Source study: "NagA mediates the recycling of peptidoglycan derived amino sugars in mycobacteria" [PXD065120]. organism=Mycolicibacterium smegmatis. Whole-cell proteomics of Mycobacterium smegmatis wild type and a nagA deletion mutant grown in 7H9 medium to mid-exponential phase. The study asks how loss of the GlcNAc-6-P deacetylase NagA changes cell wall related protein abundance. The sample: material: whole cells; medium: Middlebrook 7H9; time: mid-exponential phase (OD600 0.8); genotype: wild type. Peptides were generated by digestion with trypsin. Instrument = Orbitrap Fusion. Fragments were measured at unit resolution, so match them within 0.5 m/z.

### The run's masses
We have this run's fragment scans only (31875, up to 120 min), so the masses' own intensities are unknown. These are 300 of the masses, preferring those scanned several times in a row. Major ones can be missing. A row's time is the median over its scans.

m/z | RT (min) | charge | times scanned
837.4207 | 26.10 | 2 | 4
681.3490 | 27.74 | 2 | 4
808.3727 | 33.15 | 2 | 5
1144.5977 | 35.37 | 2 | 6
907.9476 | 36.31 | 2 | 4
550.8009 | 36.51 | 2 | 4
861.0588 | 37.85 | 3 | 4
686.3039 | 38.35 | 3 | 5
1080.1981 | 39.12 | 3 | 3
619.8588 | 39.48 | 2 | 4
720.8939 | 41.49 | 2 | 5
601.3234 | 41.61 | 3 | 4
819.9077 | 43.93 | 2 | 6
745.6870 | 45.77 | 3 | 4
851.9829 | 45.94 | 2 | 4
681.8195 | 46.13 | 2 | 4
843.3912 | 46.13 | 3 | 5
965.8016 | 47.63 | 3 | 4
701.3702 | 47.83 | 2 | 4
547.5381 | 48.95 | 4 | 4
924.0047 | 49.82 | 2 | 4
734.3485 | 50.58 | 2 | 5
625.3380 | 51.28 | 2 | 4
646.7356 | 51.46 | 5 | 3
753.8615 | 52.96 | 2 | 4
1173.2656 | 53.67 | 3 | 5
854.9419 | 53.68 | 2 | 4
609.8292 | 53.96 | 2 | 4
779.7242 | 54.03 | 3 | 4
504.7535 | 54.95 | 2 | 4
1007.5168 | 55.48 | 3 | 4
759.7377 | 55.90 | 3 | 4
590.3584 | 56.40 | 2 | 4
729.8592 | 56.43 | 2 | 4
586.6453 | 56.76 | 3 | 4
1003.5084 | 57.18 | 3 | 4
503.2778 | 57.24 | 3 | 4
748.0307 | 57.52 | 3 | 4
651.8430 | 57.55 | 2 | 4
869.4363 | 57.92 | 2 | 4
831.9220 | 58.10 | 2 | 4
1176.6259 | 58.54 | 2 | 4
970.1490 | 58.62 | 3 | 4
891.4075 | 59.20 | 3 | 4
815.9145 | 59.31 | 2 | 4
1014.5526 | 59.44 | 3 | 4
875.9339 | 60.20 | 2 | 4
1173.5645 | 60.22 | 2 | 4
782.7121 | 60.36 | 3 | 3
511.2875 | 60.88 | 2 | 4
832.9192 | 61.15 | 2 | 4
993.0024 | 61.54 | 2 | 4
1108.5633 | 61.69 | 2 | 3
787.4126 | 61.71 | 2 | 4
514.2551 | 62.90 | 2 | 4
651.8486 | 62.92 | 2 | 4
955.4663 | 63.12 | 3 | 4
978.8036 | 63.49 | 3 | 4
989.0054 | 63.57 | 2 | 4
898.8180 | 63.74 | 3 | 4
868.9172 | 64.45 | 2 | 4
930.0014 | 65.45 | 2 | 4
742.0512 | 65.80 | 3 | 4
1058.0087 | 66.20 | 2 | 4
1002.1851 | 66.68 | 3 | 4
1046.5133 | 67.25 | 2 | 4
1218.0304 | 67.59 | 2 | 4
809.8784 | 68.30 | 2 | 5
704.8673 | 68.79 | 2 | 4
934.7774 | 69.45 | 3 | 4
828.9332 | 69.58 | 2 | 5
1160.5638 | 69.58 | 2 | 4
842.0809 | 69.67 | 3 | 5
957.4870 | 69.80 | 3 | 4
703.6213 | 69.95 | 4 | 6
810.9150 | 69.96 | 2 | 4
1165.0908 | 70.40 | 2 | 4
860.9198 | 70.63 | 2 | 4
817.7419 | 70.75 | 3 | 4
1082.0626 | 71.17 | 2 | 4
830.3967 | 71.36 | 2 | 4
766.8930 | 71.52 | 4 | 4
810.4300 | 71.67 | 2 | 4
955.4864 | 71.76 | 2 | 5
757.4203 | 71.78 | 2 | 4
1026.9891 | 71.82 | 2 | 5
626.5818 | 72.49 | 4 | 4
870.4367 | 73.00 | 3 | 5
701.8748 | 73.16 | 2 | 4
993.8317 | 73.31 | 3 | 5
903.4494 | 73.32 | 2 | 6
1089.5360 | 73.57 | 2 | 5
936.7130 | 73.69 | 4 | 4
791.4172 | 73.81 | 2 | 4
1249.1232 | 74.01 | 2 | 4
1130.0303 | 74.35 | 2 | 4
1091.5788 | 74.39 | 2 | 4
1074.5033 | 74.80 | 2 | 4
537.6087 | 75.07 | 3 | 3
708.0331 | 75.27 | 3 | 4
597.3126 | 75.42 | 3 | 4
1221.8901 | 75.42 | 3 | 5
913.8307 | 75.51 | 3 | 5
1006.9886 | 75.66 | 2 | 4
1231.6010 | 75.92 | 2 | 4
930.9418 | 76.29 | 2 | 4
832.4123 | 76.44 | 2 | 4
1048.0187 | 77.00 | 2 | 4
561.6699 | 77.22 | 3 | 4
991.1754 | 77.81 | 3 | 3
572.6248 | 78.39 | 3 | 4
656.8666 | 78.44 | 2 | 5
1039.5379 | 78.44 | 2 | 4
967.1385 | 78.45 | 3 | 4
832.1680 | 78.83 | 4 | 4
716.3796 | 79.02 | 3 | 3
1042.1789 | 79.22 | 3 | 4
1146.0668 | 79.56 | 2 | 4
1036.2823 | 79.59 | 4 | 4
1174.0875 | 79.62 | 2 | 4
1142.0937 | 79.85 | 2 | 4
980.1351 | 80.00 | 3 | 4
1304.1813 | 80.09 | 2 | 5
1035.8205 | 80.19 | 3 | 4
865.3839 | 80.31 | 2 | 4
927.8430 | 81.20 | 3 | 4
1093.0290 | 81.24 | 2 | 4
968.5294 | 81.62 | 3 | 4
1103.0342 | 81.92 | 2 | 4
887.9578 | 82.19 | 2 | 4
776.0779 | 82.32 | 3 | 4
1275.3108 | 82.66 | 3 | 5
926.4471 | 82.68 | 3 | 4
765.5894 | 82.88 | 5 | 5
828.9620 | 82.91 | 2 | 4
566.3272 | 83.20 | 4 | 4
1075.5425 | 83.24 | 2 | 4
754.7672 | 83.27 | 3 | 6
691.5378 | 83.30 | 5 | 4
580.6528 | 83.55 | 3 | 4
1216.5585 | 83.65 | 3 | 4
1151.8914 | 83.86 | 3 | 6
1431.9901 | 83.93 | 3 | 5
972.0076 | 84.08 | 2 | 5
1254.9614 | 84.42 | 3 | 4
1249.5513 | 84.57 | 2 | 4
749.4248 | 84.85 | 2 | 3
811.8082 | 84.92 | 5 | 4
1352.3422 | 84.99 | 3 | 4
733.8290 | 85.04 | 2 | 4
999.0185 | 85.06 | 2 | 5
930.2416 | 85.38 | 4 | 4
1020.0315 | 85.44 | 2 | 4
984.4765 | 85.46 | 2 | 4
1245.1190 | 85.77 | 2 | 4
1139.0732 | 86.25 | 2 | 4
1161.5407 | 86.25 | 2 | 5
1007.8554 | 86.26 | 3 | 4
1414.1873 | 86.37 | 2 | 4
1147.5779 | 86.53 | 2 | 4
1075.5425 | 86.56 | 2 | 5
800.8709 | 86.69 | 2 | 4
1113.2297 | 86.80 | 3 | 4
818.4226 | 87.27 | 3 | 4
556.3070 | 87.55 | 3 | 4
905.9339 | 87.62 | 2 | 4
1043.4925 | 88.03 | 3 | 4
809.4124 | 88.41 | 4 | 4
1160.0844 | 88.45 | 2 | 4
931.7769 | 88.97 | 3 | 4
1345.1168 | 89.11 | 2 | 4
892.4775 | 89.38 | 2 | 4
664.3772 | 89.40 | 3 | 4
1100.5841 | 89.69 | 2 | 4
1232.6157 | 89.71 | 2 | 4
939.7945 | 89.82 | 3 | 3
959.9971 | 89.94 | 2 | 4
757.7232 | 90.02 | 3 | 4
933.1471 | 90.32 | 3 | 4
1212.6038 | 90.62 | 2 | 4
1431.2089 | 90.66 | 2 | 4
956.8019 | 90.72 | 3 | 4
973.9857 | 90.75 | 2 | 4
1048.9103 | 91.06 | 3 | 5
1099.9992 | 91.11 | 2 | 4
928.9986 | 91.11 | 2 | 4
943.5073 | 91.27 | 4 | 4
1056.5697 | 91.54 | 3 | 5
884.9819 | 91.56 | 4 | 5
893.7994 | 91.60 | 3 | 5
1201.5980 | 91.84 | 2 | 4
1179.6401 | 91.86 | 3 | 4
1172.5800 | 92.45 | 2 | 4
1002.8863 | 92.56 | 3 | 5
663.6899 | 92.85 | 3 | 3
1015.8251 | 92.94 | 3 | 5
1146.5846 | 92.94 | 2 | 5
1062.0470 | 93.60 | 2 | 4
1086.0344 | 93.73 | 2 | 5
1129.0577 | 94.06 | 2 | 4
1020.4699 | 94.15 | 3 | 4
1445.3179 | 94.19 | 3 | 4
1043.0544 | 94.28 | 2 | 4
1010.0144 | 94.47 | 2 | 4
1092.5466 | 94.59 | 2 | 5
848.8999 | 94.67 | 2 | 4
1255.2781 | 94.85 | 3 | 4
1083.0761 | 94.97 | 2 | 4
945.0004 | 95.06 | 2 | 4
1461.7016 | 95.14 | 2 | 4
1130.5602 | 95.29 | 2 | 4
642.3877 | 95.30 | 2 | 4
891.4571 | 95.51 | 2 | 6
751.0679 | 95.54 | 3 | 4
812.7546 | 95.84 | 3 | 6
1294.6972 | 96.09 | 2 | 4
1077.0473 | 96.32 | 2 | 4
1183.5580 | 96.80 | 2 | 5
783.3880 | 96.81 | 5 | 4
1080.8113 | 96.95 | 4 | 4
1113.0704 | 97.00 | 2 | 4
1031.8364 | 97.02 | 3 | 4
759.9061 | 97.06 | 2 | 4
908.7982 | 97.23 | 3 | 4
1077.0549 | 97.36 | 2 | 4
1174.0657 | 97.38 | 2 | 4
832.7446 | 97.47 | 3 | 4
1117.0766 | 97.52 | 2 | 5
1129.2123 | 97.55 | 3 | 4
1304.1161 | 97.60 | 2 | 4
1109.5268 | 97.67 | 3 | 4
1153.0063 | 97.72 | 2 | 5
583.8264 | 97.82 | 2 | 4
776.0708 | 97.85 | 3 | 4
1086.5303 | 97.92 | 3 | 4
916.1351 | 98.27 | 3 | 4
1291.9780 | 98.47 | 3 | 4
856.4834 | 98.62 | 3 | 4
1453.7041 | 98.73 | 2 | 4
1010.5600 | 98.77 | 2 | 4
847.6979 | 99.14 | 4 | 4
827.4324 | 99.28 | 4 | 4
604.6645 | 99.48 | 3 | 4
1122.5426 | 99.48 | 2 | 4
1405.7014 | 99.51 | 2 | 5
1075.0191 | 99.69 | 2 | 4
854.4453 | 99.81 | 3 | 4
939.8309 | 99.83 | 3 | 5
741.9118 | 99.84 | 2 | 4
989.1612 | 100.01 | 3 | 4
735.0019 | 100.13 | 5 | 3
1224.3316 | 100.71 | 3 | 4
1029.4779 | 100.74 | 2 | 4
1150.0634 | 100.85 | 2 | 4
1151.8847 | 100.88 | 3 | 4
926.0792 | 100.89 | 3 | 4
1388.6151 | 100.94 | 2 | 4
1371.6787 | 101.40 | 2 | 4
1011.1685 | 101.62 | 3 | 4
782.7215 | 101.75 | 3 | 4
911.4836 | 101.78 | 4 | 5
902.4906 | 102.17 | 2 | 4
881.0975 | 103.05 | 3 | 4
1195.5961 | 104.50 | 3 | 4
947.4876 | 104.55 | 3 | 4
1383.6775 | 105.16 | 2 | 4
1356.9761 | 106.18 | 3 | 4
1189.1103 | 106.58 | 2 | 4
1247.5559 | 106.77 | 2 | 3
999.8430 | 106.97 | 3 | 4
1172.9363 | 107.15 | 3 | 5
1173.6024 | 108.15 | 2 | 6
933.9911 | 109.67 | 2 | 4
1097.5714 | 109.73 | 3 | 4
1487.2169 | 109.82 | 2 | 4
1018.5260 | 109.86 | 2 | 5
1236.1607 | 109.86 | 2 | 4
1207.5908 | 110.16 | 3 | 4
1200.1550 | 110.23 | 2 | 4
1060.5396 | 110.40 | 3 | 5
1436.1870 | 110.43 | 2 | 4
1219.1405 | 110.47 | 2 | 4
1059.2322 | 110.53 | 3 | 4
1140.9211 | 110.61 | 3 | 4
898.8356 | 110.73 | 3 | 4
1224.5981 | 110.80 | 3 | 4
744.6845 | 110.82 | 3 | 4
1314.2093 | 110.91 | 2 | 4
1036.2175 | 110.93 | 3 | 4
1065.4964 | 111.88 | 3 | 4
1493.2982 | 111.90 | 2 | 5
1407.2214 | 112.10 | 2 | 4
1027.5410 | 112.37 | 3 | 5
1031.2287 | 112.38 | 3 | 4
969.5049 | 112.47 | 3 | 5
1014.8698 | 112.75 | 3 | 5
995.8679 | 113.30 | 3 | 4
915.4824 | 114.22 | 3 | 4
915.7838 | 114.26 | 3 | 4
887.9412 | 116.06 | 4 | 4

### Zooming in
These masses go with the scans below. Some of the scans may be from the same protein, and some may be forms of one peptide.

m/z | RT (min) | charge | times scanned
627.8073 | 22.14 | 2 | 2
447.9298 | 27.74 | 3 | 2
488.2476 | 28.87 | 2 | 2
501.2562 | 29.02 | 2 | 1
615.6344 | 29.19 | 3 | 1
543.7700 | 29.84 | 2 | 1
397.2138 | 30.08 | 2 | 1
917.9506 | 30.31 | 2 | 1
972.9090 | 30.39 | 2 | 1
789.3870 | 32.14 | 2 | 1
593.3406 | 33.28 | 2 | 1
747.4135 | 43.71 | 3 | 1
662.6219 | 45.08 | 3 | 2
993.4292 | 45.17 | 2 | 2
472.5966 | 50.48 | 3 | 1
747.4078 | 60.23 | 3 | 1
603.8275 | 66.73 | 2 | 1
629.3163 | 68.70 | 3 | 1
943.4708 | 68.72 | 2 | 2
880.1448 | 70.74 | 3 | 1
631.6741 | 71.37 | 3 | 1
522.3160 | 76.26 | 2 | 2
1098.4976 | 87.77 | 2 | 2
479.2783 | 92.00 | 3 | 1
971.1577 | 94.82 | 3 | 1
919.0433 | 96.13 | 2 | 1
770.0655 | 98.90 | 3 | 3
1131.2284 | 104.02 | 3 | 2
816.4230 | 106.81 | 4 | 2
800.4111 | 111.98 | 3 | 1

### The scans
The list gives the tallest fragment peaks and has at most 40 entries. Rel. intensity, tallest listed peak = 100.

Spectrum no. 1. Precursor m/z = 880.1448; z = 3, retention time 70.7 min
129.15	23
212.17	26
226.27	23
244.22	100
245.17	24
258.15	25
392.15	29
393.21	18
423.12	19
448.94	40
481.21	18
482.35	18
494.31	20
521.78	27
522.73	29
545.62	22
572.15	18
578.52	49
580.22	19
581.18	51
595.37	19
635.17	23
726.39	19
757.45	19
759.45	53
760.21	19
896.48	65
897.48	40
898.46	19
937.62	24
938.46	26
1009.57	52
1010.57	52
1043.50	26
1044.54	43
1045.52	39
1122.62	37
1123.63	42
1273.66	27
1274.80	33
Fragment matches: {"244.22": "y2", "937.62": "y9", "423.12": "b4", "212.17": "b4++", "494.31": "b5", "581.18": "b6", "896.48": "b9", "448.94": "b9++", "1009.57": "b10", "1122.62": "b11", "129.15": "y1-H2O", "226.27": "y2-H2O", "757.45": "b16-H2O++", "897.48": "b9 iso1"}
Plausible peptides:
1. IGHDASSLDLLPGGPTAVVTTHAAIPK: 90%

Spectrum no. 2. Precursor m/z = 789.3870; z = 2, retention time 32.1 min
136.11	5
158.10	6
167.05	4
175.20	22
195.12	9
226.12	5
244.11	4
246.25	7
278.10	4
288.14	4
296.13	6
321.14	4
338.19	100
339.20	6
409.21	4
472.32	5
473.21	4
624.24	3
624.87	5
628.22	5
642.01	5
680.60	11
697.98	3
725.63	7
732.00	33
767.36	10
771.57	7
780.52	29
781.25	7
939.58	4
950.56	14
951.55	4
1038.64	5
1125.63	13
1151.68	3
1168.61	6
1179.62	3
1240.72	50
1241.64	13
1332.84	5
Fragment matches: {"175.20": "y1", "338.19": "y2", "950.56": "y8", "732.00": "y12++", "244.11": "b2", "472.32": "b4", "628.22": "b5", "1038.64": "b9", "1125.63": "b10", "1240.72": "b11", "158.10": "y1-NH3", "321.14": "y2-NH3", "226.12": "b2-H2O", "780.52": "p-H2O++", "136.11": "immonium Y", "951.55": "y8 iso1", "1241.64": "b11 iso1"}
Plausible peptides:
1. DQNNRPVTLSDYR: 99%

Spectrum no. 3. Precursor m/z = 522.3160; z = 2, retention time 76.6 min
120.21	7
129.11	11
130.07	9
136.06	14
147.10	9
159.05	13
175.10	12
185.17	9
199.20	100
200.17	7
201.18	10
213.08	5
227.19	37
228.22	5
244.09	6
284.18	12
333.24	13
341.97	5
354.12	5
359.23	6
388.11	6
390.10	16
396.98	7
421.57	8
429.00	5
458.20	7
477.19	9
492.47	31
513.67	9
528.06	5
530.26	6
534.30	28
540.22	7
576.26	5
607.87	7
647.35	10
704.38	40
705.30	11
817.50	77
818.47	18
Fragment matches: {"147.10": "y1", "333.24": "y2", "390.10": "y3", "477.19": "y4", "534.30": "y5", "647.35": "y6", "704.38": "y7", "817.50": "y8", "227.19": "b2", "129.11": "y1-H2O", "199.20": "a2", "159.05": "immonium W", "705.30": "y7 iso1", "818.47": "y8 iso1"}
Plausible peptides:
1. LILGIGSGWK: 99%

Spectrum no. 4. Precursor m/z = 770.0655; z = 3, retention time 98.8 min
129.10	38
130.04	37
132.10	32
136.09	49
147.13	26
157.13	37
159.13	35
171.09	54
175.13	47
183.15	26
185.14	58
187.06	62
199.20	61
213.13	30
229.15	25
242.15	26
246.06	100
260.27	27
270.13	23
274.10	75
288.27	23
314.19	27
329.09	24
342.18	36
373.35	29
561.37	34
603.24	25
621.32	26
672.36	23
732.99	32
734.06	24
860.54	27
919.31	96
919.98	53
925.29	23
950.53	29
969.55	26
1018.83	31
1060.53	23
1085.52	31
Fragment matches: {"147.13": "y1", "260.27": "y2", "373.35": "y3", "860.54": "y8", "919.31": "y17++", "969.55": "y18++", "274.10": "b2", "129.10": "y1-H2O", "242.15": "y2-H2O", "246.06": "a2", "159.13": "immonium W"}
Plausible peptides:
1. SWPTPSGEHIDQISSALELLK: 90%

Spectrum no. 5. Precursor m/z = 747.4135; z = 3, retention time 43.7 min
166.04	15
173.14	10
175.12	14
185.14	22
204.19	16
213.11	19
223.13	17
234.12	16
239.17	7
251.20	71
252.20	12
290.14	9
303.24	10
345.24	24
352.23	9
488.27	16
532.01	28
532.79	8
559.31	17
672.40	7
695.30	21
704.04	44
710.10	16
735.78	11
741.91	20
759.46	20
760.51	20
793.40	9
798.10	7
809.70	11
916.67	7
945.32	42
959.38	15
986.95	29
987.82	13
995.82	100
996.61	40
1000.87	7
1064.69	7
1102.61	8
Fragment matches: {"175.12": "y1", "345.24": "y3", "173.14": "y3++", "559.31": "y5", "793.40": "y7", "809.70": "y14++", "916.67": "y16++", "945.32": "y17++", "995.82": "y18++", "710.10": "y19+++", "251.20": "b2", "352.23": "b3", "223.13": "a2", "532.01": "y9++ or b10++"}
Plausible peptides:
1. LHTGTLVLNNDLRHPVDVAR: 99%

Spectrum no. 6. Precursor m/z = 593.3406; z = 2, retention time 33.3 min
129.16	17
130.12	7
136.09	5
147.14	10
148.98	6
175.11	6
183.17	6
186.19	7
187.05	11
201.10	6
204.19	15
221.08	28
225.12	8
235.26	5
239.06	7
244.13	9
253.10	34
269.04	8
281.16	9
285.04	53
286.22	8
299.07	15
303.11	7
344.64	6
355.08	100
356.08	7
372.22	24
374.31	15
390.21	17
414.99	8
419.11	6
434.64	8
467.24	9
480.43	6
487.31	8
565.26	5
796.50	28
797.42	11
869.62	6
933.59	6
Fragment matches: {"147.14": "y1", "204.19": "y2", "374.31": "y4", "244.13": "y5++", "796.50": "y8", "933.59": "y9", "467.24": "y9++", "253.10": "b2", "390.21": "b3", "869.62": "b8", "129.16": "y1-H2O", "186.19": "y2-H2O", "187.05": "y2-NH3", "235.26": "b2-H2O", "372.22": "b3-H2O", "225.12": "a2", "487.31": "y5 or b4", "797.42": "y8 iso1"}
Plausible peptides:
1. DHHPLVIGLGK: 99%

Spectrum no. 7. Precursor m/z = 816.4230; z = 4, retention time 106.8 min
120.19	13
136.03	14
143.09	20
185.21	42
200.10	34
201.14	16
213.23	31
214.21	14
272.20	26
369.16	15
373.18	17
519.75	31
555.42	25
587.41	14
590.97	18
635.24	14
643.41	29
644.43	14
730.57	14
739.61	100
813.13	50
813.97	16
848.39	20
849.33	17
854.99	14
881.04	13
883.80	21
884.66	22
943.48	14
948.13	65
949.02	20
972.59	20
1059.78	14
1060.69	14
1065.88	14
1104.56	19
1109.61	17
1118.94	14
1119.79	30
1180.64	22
Fragment matches: {"972.59": "y9", "1109.61": "y10", "555.42": "y10++", "1180.64": "y11", "590.97": "y11++", "739.61": "y14++", "813.13": "y15++", "848.39": "y16++", "948.13": "y19++", "1104.56": "y22++", "213.23": "b2", "200.10": "b4++", "943.48": "b10", "1059.78": "y21-H2O++", "185.21": "a2", "120.19": "immonium F"}
Plausible peptides:
1. VLADADAAESLAQLGAAAFPSLAHDDLLAAAQR: 90%

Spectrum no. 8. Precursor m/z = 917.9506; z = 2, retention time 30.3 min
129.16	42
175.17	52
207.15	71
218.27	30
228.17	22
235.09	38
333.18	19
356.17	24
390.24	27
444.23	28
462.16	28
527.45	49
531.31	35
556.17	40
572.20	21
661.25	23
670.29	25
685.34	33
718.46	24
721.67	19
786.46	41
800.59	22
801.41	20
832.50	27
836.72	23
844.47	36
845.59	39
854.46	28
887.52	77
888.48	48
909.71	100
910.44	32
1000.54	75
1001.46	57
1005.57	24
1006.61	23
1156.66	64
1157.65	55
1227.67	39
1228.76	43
Fragment matches: {"175.17": "y1", "844.47": "y15++", "390.24": "b3", "228.17": "y2-H2O", "572.20": "y5-H2O", "1227.67": "b11-H2O"}
Plausible peptides:
1. M(+15.99)LERMDPVLSGWTGAR: 35%

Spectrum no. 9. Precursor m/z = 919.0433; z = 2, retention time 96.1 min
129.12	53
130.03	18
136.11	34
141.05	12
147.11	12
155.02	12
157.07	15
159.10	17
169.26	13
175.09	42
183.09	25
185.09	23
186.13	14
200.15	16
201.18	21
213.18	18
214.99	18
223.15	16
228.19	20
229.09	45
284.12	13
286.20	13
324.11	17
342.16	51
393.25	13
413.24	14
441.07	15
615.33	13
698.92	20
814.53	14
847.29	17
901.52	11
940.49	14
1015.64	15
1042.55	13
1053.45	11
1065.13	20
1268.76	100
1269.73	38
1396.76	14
Fragment matches: {"175.09": "y1", "814.53": "y8", "1042.55": "y10", "1268.76": "y12", "1396.76": "y13", "698.92": "y13++", "229.09": "b2", "342.16": "b3", "157.07": "y1-H2O", "324.11": "b3-H2O", "201.18": "a2", "413.24": "a4", "1269.73": "y12 iso1"}
Plausible peptides:
1. EVLVKPEDLAGTLALIR: 90%

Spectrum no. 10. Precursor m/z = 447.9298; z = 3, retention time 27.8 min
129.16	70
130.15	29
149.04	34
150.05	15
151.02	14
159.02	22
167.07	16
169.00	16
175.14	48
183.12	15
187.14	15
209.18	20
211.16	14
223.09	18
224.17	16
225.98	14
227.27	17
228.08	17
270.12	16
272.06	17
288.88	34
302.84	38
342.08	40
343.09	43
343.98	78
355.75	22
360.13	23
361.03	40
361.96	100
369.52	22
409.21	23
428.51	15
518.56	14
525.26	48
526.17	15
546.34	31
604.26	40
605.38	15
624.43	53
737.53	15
Fragment matches: {"272.06": "b2", "409.21": "b3", "546.34": "b4", "428.51": "b7++", "187.14": "y2-NH3", "129.16": "a1 or y1-H2O"}
Plausible peptides:
1. RDHHPLVIGLGK: 95%

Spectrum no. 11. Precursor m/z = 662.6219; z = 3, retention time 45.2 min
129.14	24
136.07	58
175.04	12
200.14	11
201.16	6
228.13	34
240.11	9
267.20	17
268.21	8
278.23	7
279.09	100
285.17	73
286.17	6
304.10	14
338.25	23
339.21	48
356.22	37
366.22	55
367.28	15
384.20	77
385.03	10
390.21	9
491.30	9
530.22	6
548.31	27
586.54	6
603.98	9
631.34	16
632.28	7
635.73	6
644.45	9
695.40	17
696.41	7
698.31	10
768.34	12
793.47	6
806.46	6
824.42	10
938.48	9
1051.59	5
Fragment matches: {"175.04": "y1", "390.21": "y4", "491.30": "y5", "548.31": "y6", "695.40": "y7", "824.42": "y8", "129.14": "b2++", "530.22": "y6-H2O", "806.46": "y8-H2O", "240.11": "b2-NH3", "136.07": "immonium Y", "696.41": "y7 iso1"}
Plausible peptides:
1. QKDYDEYGYEFGTAGSR: 99%

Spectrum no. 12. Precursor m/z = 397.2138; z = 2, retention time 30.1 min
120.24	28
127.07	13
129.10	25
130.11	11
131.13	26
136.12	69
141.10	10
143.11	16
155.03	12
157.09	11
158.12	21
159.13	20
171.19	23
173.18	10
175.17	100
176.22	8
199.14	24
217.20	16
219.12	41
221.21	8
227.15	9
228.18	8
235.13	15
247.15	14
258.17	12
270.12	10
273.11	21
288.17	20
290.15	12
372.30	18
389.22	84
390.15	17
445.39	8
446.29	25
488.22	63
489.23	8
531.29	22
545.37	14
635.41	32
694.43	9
Fragment matches: {"175.17": "y1", "290.15": "y2", "389.22": "y3", "488.22": "y4", "635.41": "y5", "159.13": "b2", "157.09": "y1-H2O", "158.12": "y1-NH3", "141.10": "b2-H2O", "288.17": "b3-H2O", "131.13": "a2", "120.24": "immonium F", "390.15": "y3 iso1", "489.23": "y4 iso1"}
Plausible peptides:
1. GTFVVDR: 99%

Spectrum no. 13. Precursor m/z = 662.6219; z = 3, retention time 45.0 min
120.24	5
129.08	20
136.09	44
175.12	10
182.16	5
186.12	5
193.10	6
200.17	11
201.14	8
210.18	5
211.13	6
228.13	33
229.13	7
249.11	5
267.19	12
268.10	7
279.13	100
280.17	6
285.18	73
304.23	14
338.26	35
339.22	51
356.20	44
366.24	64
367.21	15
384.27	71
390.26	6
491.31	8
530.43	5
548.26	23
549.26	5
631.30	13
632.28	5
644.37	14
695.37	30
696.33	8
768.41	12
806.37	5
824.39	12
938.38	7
Same precursor as scan 11 and at about the same time. The peaks in common include that scan's b2++, y1, y6, y7 and y8.
Fragment matches: {"175.12": "y1", "548.26": "y6", "695.37": "y7", "824.39": "y8", "129.08": "b2++", "806.37": "y8-H2O", "136.09": "immonium Y", "549.26": "y6 iso1", "696.33": "y7 iso1"}
Plausible peptides:
1. QKDYDEYGYEFGTAGSR: 99%

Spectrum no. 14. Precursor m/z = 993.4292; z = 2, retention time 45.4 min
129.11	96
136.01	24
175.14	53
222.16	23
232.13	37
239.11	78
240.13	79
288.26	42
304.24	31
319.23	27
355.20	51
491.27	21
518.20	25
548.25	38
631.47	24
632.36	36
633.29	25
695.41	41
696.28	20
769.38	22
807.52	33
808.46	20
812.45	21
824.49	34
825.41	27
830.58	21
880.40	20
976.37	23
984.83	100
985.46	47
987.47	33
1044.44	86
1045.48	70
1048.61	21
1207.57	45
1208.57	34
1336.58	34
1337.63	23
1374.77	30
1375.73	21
The same neutral mass as scan 11, in a different charge state and at about the same time. Recurring here: that scan's y1, y5, y6, y7 and y8.
Fragment matches: {"175.14": "y1", "319.23": "y3", "491.27": "y5", "548.25": "y6", "695.41": "y7", "824.49": "y8", "987.47": "y9", "1044.44": "y10", "1207.57": "y11", "1336.58": "y12", "239.11": "b2-H2O", "240.13": "b2-NH3", "355.20": "b3-NH3", "518.20": "b4-NH3", "632.36": "b5-H2O", "984.83": "p-H2O++", "136.01": "immonium Y", "696.28": "y7 iso1", "1045.48": "y10 iso1", "1208.57": "y11 iso1", "1337.63": "y12 iso1"}
Plausible peptides:
1. QKDYDEYGYEFGTAGSR: 99%

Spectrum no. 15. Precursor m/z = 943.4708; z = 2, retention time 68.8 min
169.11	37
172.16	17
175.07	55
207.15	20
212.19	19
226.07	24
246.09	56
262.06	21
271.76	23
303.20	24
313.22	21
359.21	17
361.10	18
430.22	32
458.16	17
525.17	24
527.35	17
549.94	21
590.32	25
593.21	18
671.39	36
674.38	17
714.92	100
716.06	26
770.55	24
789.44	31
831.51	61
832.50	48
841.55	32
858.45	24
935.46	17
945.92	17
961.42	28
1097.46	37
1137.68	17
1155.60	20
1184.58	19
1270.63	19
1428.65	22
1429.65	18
Fragment matches: {"175.07": "y1", "831.51": "y7", "1097.46": "y9", "1184.58": "y10", "593.21": "y10++", "1428.65": "y12", "714.92": "y12++", "841.55": "y15++", "262.06": "b3", "359.21": "b4", "458.16": "b5", "789.44": "b8", "430.22": "a5", "527.35": "a6", "674.38": "a7", "935.46": "p-NH3++", "1429.65": "y12 iso1"}
Plausible peptides:
1. GFGPVPFSHEPNQGFLR: 99%

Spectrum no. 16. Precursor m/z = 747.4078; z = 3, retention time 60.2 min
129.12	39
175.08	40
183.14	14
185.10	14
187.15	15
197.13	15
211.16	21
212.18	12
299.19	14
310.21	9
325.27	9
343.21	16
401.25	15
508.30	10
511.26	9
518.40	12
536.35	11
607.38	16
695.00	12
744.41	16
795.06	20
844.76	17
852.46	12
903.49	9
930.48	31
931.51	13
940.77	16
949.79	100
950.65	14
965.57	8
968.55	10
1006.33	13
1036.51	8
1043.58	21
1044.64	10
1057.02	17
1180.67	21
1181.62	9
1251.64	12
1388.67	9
Fragment matches: {"175.08": "y1", "536.35": "y4", "607.38": "y5", "744.41": "y6", "930.48": "y7", "1043.58": "y8", "1180.67": "y9", "1251.64": "y10", "1388.67": "y11", "695.00": "y11++", "795.06": "y13++", "949.79": "y16++", "1006.33": "y17++", "1057.02": "y18++", "343.21": "b3", "852.46": "b8", "940.77": "y16-H2O++", "325.27": "b3-H2O", "844.76": "y14++ or b15-NH3++", "931.51": "y7 iso1", "1044.64": "y8 iso1", "1181.62": "y9 iso1"}
Plausible peptides:
1. KTLPLVAEHAHIWHAFVDR: 99%

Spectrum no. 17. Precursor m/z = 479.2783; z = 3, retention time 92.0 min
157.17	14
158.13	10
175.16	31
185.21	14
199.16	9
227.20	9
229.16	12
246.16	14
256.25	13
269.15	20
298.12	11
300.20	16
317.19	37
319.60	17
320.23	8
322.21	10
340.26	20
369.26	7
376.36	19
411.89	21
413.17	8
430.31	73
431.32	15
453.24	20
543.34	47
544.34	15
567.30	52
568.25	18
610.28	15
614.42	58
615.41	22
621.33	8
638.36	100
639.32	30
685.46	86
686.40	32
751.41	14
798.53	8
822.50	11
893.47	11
Fragment matches: {"175.16": "y1", "246.16": "y2", "317.19": "y3", "430.31": "y4", "543.34": "y5", "614.42": "y6", "685.46": "y7", "798.53": "y8", "269.15": "b2", "340.26": "b3", "453.24": "b4", "227.20": "b4++", "567.30": "b5", "638.36": "b6", "319.60": "b6++", "751.41": "b7", "376.36": "b7++", "822.50": "b8", "411.89": "b8++", "893.47": "b9", "157.17": "y1-H2O", "229.16": "y2-NH3", "300.20": "y3-NH3", "322.21": "b3-H2O", "621.33": "b6-NH3", "431.32": "y4 iso1", "544.34": "y5 iso1", "568.25": "b5 iso1", "615.41": "y6 iso1", "639.32": "b6 iso1", "686.40": "y7 iso1"}
Plausible peptides:
1. HMALNALAALLAAR: 99%

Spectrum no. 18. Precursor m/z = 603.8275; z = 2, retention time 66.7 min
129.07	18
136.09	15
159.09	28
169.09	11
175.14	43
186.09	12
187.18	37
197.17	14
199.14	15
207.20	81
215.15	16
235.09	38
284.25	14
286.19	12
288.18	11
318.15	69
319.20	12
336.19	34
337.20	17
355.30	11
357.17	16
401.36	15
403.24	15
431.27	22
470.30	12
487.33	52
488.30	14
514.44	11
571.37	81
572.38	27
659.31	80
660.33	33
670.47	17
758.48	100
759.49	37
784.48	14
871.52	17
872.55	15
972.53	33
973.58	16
Fragment matches: {"175.14": "y1", "288.18": "y2", "403.24": "y3", "284.25": "b3", "355.30": "b4", "199.14": "a2", "136.09": "immonium Y"}
Plausible peptides:
1. IIGAQYGTDLR: 65%
2. FVREARLC(+57.02)R: 10%
More than one peptide fits the precursor and some of the fragments.

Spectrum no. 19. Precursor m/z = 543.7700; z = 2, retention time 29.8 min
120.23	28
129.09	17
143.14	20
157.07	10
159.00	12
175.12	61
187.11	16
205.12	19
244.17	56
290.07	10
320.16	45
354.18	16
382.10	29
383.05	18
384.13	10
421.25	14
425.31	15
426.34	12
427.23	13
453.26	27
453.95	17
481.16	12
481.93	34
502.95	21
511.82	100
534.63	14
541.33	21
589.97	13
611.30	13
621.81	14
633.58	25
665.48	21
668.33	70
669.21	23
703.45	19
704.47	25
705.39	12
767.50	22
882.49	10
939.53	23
Fragment matches: {"175.12": "y1", "425.31": "y3", "611.30": "y5", "668.33": "y6", "767.50": "y7", "882.49": "y8", "939.53": "y9", "205.12": "b2", "320.16": "b3", "157.07": "y1-H2O", "187.11": "b2-H2O", "669.21": "y6 iso1"}
Plausible peptides:
1. FGDVGGELHR: 99%

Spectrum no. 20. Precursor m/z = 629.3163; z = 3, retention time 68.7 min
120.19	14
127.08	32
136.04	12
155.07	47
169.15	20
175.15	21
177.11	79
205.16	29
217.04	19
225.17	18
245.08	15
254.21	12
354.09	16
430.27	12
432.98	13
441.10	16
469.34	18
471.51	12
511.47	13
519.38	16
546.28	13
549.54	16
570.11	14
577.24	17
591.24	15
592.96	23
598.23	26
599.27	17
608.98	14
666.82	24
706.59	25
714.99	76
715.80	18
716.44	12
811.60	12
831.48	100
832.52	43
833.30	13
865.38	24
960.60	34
The same neutral mass as scan 15, at another charge and at about the same time. Shared peaks include scan 15's y1, y7, y10++ and y12++.
Fragment matches: {"175.15": "y1", "831.48": "y7", "960.60": "y8", "549.54": "y9++", "592.96": "y10++", "666.82": "y11++", "714.99": "y12++", "205.16": "b2", "577.24": "b11++", "716.44": "y6-H2O", "519.38": "b10-H2O++", "177.11": "a2", "430.27": "a5", "120.19": "immonium F", "832.52": "y7 iso1"}
Plausible peptides:
1. GFGPVPFSHEPNQGFLR: 99%

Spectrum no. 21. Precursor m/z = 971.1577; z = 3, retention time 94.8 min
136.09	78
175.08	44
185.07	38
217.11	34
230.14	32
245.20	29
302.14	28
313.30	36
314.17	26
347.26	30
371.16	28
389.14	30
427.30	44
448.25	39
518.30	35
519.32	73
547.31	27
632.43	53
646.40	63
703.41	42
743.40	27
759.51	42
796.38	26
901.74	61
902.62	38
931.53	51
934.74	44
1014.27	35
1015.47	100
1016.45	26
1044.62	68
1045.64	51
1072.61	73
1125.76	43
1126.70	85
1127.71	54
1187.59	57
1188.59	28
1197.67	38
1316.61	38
Fragment matches: {"175.08": "y1", "347.26": "y3", "448.25": "y4", "519.32": "y5", "632.43": "y6", "703.41": "y7", "1015.47": "y10", "1072.61": "y11", "1187.59": "y12", "1316.61": "y13", "934.74": "y18++", "547.31": "b6", "646.40": "b7", "759.51": "b8", "931.53": "b10", "1044.62": "b11", "371.16": "b8-H2O++", "136.09": "immonium Y", "1016.45": "y10 iso1", "1045.64": "b11 iso1", "1188.59": "y12 iso1"}
Plausible peptides:
1. GAPHALVIGDLPFGSYEDGPSQALATATR: 99%

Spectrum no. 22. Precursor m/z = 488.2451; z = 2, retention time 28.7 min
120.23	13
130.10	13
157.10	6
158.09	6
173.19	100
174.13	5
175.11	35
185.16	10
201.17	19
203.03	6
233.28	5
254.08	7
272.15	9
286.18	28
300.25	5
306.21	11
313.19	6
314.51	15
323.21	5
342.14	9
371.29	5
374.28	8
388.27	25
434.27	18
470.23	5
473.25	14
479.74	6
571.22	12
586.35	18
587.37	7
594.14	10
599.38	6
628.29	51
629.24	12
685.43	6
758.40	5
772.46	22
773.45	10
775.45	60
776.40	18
Fragment matches: {"175.11": "y1", "306.21": "y2", "434.27": "y3", "571.22": "y4", "286.18": "y4++", "628.29": "y5", "775.45": "y6", "201.17": "b2", "157.10": "y1-H2O", "158.09": "y1-NH3", "758.40": "y6-NH3", "173.19": "a2", "388.27": "y6++ or b4-NH3", "120.23": "immonium F", "629.24": "y5 iso1", "776.40": "y6 iso1"}
Plausible peptides:
1. SLFGHQMR: 99%

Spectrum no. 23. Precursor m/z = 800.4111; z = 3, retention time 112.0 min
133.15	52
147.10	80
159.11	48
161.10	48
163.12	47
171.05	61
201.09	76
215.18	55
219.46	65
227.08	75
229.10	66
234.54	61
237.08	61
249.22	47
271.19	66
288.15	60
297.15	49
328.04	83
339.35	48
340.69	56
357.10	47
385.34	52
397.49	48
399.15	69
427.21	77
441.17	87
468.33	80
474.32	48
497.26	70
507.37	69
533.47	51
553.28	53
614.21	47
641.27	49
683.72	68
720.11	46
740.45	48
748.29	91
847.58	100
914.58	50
Fragment matches: {"147.10": "y1", "507.37": "y5", "748.29": "y8", "847.58": "y9", "641.27": "b6", "740.45": "b7"}
Plausible peptides:
1. VVDPDDVETLQDLIVGALSDASK: 90%

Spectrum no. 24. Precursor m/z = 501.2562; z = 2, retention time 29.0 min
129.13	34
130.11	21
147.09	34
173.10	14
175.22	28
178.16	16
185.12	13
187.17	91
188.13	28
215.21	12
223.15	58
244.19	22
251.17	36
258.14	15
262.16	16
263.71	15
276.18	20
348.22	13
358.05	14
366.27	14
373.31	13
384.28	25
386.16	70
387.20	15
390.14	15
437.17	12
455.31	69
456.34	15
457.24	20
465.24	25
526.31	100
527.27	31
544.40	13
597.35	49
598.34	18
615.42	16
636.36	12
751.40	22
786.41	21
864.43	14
Fragment matches: {"147.09": "y1", "276.18": "y2", "390.14": "y3", "636.36": "y5", "751.40": "y6", "864.43": "y7", "251.17": "b2", "366.27": "b3", "465.24": "b4", "129.13": "y1-H2O", "258.14": "y2-H2O", "348.22": "b3-H2O", "223.15": "a2"}
Plausible peptides:
1. HIDVFNEK: 99%

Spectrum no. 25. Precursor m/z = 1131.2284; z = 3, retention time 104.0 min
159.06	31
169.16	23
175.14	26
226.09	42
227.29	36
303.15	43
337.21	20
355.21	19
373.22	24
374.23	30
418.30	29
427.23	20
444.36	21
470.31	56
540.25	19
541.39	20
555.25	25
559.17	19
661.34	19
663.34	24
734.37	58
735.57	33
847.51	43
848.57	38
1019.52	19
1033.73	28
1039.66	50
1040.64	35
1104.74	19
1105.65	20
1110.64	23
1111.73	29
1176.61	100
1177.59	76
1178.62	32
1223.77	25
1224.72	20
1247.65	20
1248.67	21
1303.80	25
Fragment matches: {"175.14": "y1", "303.15": "y3", "418.30": "y4", "661.34": "y7", "540.25": "y11++", "1176.61": "y12", "1247.65": "y13", "663.34": "b6", "734.37": "b7", "847.51": "b8", "1033.73": "b9", "1104.74": "b10", "1303.80": "b12", "159.06": "immonium W", "735.57": "b7 iso1", "1177.59": "y12 iso1"}
Plausible peptides:
1. IHEVALALWAQAPGSLDPQFAPEFAAAGDDGAR: 90%

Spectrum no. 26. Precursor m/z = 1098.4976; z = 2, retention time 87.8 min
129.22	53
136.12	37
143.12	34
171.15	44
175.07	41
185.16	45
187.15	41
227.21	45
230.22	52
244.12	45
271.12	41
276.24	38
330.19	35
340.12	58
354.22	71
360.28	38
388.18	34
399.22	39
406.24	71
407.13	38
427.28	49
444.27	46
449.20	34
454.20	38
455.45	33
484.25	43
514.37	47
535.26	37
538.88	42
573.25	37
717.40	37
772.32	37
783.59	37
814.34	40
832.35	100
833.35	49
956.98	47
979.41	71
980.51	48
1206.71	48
Fragment matches: {"406.24": "y3", "535.26": "y4", "832.35": "y7", "979.41": "y8", "1206.71": "y11", "143.12": "b2", "244.12": "b3", "354.22": "b4-H2O", "573.25": "b6-NH3", "136.12": "immonium Y", "833.35": "y7 iso1", "980.51": "y8 iso1"}
Plausible peptides:
1. AATQFADDVAAGVFPAEEHSY: 90%

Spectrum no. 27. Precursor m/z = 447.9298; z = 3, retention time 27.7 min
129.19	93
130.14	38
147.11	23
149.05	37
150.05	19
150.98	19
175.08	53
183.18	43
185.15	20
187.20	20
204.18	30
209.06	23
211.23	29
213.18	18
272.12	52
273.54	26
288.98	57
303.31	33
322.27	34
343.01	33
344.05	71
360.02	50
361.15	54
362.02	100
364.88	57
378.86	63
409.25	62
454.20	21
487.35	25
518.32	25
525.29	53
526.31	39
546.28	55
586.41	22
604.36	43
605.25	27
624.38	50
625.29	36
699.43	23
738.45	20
Same precursor as scan 10 and at about the same time. Shared peaks include that scan's b2, b3 and b4.
Fragment matches: {"147.11": "y1", "204.18": "y2", "487.35": "y5", "586.41": "y6", "699.43": "y7", "272.12": "b2", "409.25": "b3", "546.28": "b4", "273.54": "b4++", "322.27": "b5++", "378.86": "b6++", "187.20": "y2-NH3", "738.45": "b6-H2O", "518.32": "a4", "129.19": "a1 or y1-H2O"}
Plausible peptides:
1. RDHHPLVIGLGK: 99%

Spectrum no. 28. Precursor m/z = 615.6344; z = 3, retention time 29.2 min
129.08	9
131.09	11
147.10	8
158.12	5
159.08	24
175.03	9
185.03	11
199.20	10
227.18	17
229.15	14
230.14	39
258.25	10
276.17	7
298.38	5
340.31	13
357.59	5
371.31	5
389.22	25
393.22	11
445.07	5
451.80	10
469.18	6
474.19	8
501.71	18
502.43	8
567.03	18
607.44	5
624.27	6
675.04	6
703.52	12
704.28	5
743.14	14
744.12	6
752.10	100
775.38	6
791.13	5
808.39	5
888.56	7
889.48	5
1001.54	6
Fragment matches: {"175.03": "y1", "393.22": "y3", "451.80": "y7++", "567.03": "y9++", "624.27": "y10++", "675.04": "y11++", "703.52": "y12++", "752.10": "y13++", "501.71": "y13+++", "808.39": "y14++", "159.08": "b2", "230.14": "b3", "158.12": "y1-NH3", "229.15": "y2-NH3", "743.14": "y13-H2O++", "131.09": "a2"}
Plausible peptides:
1. SAALPGTDTEHRTDFAR: 99%

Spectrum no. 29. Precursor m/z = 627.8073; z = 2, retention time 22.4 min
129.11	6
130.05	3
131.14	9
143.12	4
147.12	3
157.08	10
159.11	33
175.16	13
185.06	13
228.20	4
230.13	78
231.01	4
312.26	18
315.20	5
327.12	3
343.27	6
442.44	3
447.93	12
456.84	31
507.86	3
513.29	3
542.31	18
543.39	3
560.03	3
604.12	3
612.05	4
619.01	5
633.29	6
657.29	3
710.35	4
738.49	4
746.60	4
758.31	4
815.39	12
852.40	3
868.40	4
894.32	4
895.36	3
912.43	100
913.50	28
Compared with scan 28, this peptide measures about 590.28 Da lighter. Recurring here: scan 28's b2, b3 and y1. Moved by the same mass, divided by the ion's charge: scan 28's y13++ to 456.84 (y8++ here), y14++ to 513.29 (y9++ here).
Fragment matches: {"175.16": "y1", "312.26": "y2", "542.31": "y4", "657.29": "y5", "758.31": "y6", "815.39": "y7", "912.43": "y8", "456.84": "y8++", "513.29": "y9++", "159.11": "b2", "230.13": "b3", "343.27": "b4", "157.08": "y1-H2O", "447.93": "y8-H2O++", "131.14": "a2", "315.20": "a4", "619.01": "p-H2O++", "543.39": "y4 iso1", "913.50": "y8 iso1"}
Plausible peptides:
1. SAALPGTDTEHR: 99%

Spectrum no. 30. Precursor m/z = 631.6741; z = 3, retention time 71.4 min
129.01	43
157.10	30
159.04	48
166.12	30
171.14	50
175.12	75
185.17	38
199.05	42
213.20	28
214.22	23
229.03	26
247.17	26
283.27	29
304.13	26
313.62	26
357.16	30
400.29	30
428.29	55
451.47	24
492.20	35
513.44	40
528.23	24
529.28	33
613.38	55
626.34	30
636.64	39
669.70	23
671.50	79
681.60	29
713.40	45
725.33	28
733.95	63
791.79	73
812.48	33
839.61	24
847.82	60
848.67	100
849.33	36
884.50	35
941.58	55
Fragment matches: {"175.12": "y1", "304.13": "y2", "613.38": "y10++", "669.70": "y11++", "733.95": "y12++", "791.79": "y13++", "528.23": "y13+++", "847.82": "y14++", "199.05": "b2", "157.10": "y1-H2O", "171.14": "a2", "725.33": "y12-NH3++ or y12-H2O++"}
Plausible peptides:
1. VVIDQIASYTETRLER: 90%

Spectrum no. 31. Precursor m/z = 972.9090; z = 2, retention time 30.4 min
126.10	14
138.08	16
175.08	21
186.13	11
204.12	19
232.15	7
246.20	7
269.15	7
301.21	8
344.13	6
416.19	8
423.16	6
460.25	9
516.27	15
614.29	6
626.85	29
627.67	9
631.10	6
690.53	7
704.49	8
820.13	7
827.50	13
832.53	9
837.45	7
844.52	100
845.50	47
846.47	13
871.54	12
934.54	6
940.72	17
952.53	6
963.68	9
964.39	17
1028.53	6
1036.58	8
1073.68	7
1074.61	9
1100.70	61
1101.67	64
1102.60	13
Fragment matches: {"175.08": "y1", "460.25": "y3", "837.45": "y6", "952.53": "y7", "626.85": "y9++", "186.13": "b2", "704.49": "y5-H2O", "934.54": "y7-H2O", "871.54": "y13-H2O++", "269.15": "b3-H2O", "963.68": "p-H2O++"}
Plausible peptides:
1. NATQYDHYDDFDRER: 90%

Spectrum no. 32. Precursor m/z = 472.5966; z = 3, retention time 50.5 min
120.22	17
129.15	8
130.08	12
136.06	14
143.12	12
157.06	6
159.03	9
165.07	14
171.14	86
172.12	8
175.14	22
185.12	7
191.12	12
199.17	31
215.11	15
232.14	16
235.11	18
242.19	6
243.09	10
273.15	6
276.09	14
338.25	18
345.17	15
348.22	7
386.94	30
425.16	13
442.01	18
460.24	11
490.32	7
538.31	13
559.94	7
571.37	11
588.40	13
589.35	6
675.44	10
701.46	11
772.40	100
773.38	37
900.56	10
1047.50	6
Fragment matches: {"175.14": "y1", "425.16": "y3", "538.31": "y4", "675.44": "y5", "338.25": "y5++", "772.40": "y6", "386.94": "y6++", "900.56": "y7", "1047.50": "y8", "559.94": "y9++", "199.17": "b2", "185.12": "b4++", "157.06": "y1-H2O", "171.14": "a2", "120.22": "immonium F", "136.06": "immonium Y", "773.38": "y6 iso1"}
Plausible peptides:
1. VVVAFQPHLYSR: 99%

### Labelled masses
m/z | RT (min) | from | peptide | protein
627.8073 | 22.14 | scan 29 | SAALPGTDTEHR | dgt
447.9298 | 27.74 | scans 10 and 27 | RDHHPLVIGLGK | DNA translocase FtsK (A0QVT6)
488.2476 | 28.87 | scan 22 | SLFGHQMR | thyA
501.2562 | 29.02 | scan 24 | HIDVFNEK | DNA translocase FtsK (A0QVT6)
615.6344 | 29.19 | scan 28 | SAALPGTDTEHRTDFAR | dgt
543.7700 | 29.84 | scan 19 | FGDVGGELHR | panB
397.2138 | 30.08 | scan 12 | GTFVVDR | Alkyl hydroperoxide reductase E (A0R0A7)
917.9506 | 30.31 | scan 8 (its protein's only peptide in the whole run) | M(+15.99)LERMDPVLSGWTGAR (only a guess) | Aminotransferase class V (I7FNH7), if the peptide is right (rests on one peptide)
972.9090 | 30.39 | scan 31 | NATQYDHYDDFDRER | dgt
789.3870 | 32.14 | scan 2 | DQNNRPVTLSDYR | Alkyl hydroperoxide reductase E (A0R0A7)
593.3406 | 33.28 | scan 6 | DHHPLVIGLGK | DNA translocase FtsK (A0QVT6)
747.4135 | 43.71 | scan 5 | LHTGTLVLNNDLRHPVDVAR | Oxidoreductase (I7G6S5)
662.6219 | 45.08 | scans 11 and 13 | QKDYDEYGYEFGTAGSR | Coenzyme F420-dependent N5 N10-methylene tetrahydromethanopterin reductase-like protein (I7FVZ5)
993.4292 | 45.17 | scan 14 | QKDYDEYGYEFGTAGSR | Coenzyme F420-dependent N5 N10-methylene tetrahydromethanopterin reductase-like protein (I7FVZ5)
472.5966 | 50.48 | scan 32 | VVVAFQPHLYSR | murC
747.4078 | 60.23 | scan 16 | KTLPLVAEHAHIWHAFVDR | Coenzyme F420-dependent N5 N10-methylene tetrahydromethanopterin reductase-like protein (I7FVZ5)
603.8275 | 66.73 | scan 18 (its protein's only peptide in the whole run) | IIGAQYGTDLR (uncertain) | Endonuclease 8 1 (I7G5T3), if the peptide is right (rests on one peptide)
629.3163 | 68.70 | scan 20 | GFGPVPFSHEPNQGFLR | DUF3151 domain-containing protein (I7FE87)
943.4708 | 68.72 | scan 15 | GFGPVPFSHEPNQGFLR | DUF3151 domain-containing protein (I7FE87)
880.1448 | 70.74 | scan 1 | IGHDASSLDLLPGGPTAVVTTHAAIPK | murC
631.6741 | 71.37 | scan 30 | VVIDQIASYTETRLER | dgt
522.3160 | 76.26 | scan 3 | LILGIGSGWK | Coenzyme F420-dependent N5 N10-methylene tetrahydromethanopterin reductase-like protein (I7FVZ5)
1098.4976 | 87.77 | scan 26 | AATQFADDVAAGVFPAEEHSY | panB
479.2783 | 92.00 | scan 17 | HMALNALAALLAAR | murC
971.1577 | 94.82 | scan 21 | GAPHALVIGDLPFGSYEDGPSQALATATR | panB
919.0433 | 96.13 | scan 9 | EVLVKPEDLAGTLALIR | DNA translocase FtsK (A0QVT6)
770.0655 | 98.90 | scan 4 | SWPTPSGEHIDQISSALELLK | thyA
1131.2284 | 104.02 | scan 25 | IHEVALALWAQAPGSLDPQFAPEFAAAGDDGAR | dgt
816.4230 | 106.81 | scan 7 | VLADADAAESLAQLGAAAFPSLAHDDLLAAAQR | dgt
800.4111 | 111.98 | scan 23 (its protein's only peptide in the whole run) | VVDPDDVETLQDLIVGALSDASK | Nucleoid-associated protein MSMEG_6280 (A0R5R1) (rests on one peptide)

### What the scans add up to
- Scans 1, 17 and 32: 3 peptides of UDP-N-acetylmuramate--L-alanine ligase (murC, A0R015). These scans cover residues 60-86, 292-305 and 368-379 of its 482 residues.
- Scans 2 and 12: 2 peptides of Alkyl hydroperoxide reductase E (MSMEG_4320, A0R0A7). These scans cover residues 15-27 and 120-126 of its 156 residues.
- Scans 3, 11, 13, 14 and 16: 3 peptides of Coenzyme F420-dependent N5 N10-methylene tetrahydromethanopterin reductase-like protein (MSMEI_6722, I7FVZ5). These scans cover residues 103-129 and 166-184 of its 265 residues.
- Scans 4 and 22: 2 peptides of Thymidylate synthase (thyA, A0QVR9). These scans cover residues 31-38 and 103-123 of its 266 residues.
- Scans 6, 9, 10, 24 and 27: 4 peptides of DNA translocase FtsK (MSMEG_2690, A0QVT6). These scans cover residues 546-557, 661-668 and 894-910 of its 926 residues.
- Scans 7, 25, 28, 29, 30 and 31: 6 peptides of Deoxyguanosinetriphosphate triphosphohydrolase-like protein (dgt, O52199). These scans cover residues 2-16, 24-40, 239-271, 367-399 and 402-417 of its 428 residues.
- Scans 19, 21 and 26: 3 peptides of 3-methyl-2-oxobutanoate hydroxymethyltransferase (panB, A0R087). These scans cover residues 98-126 and 257-287 of its 287 residues.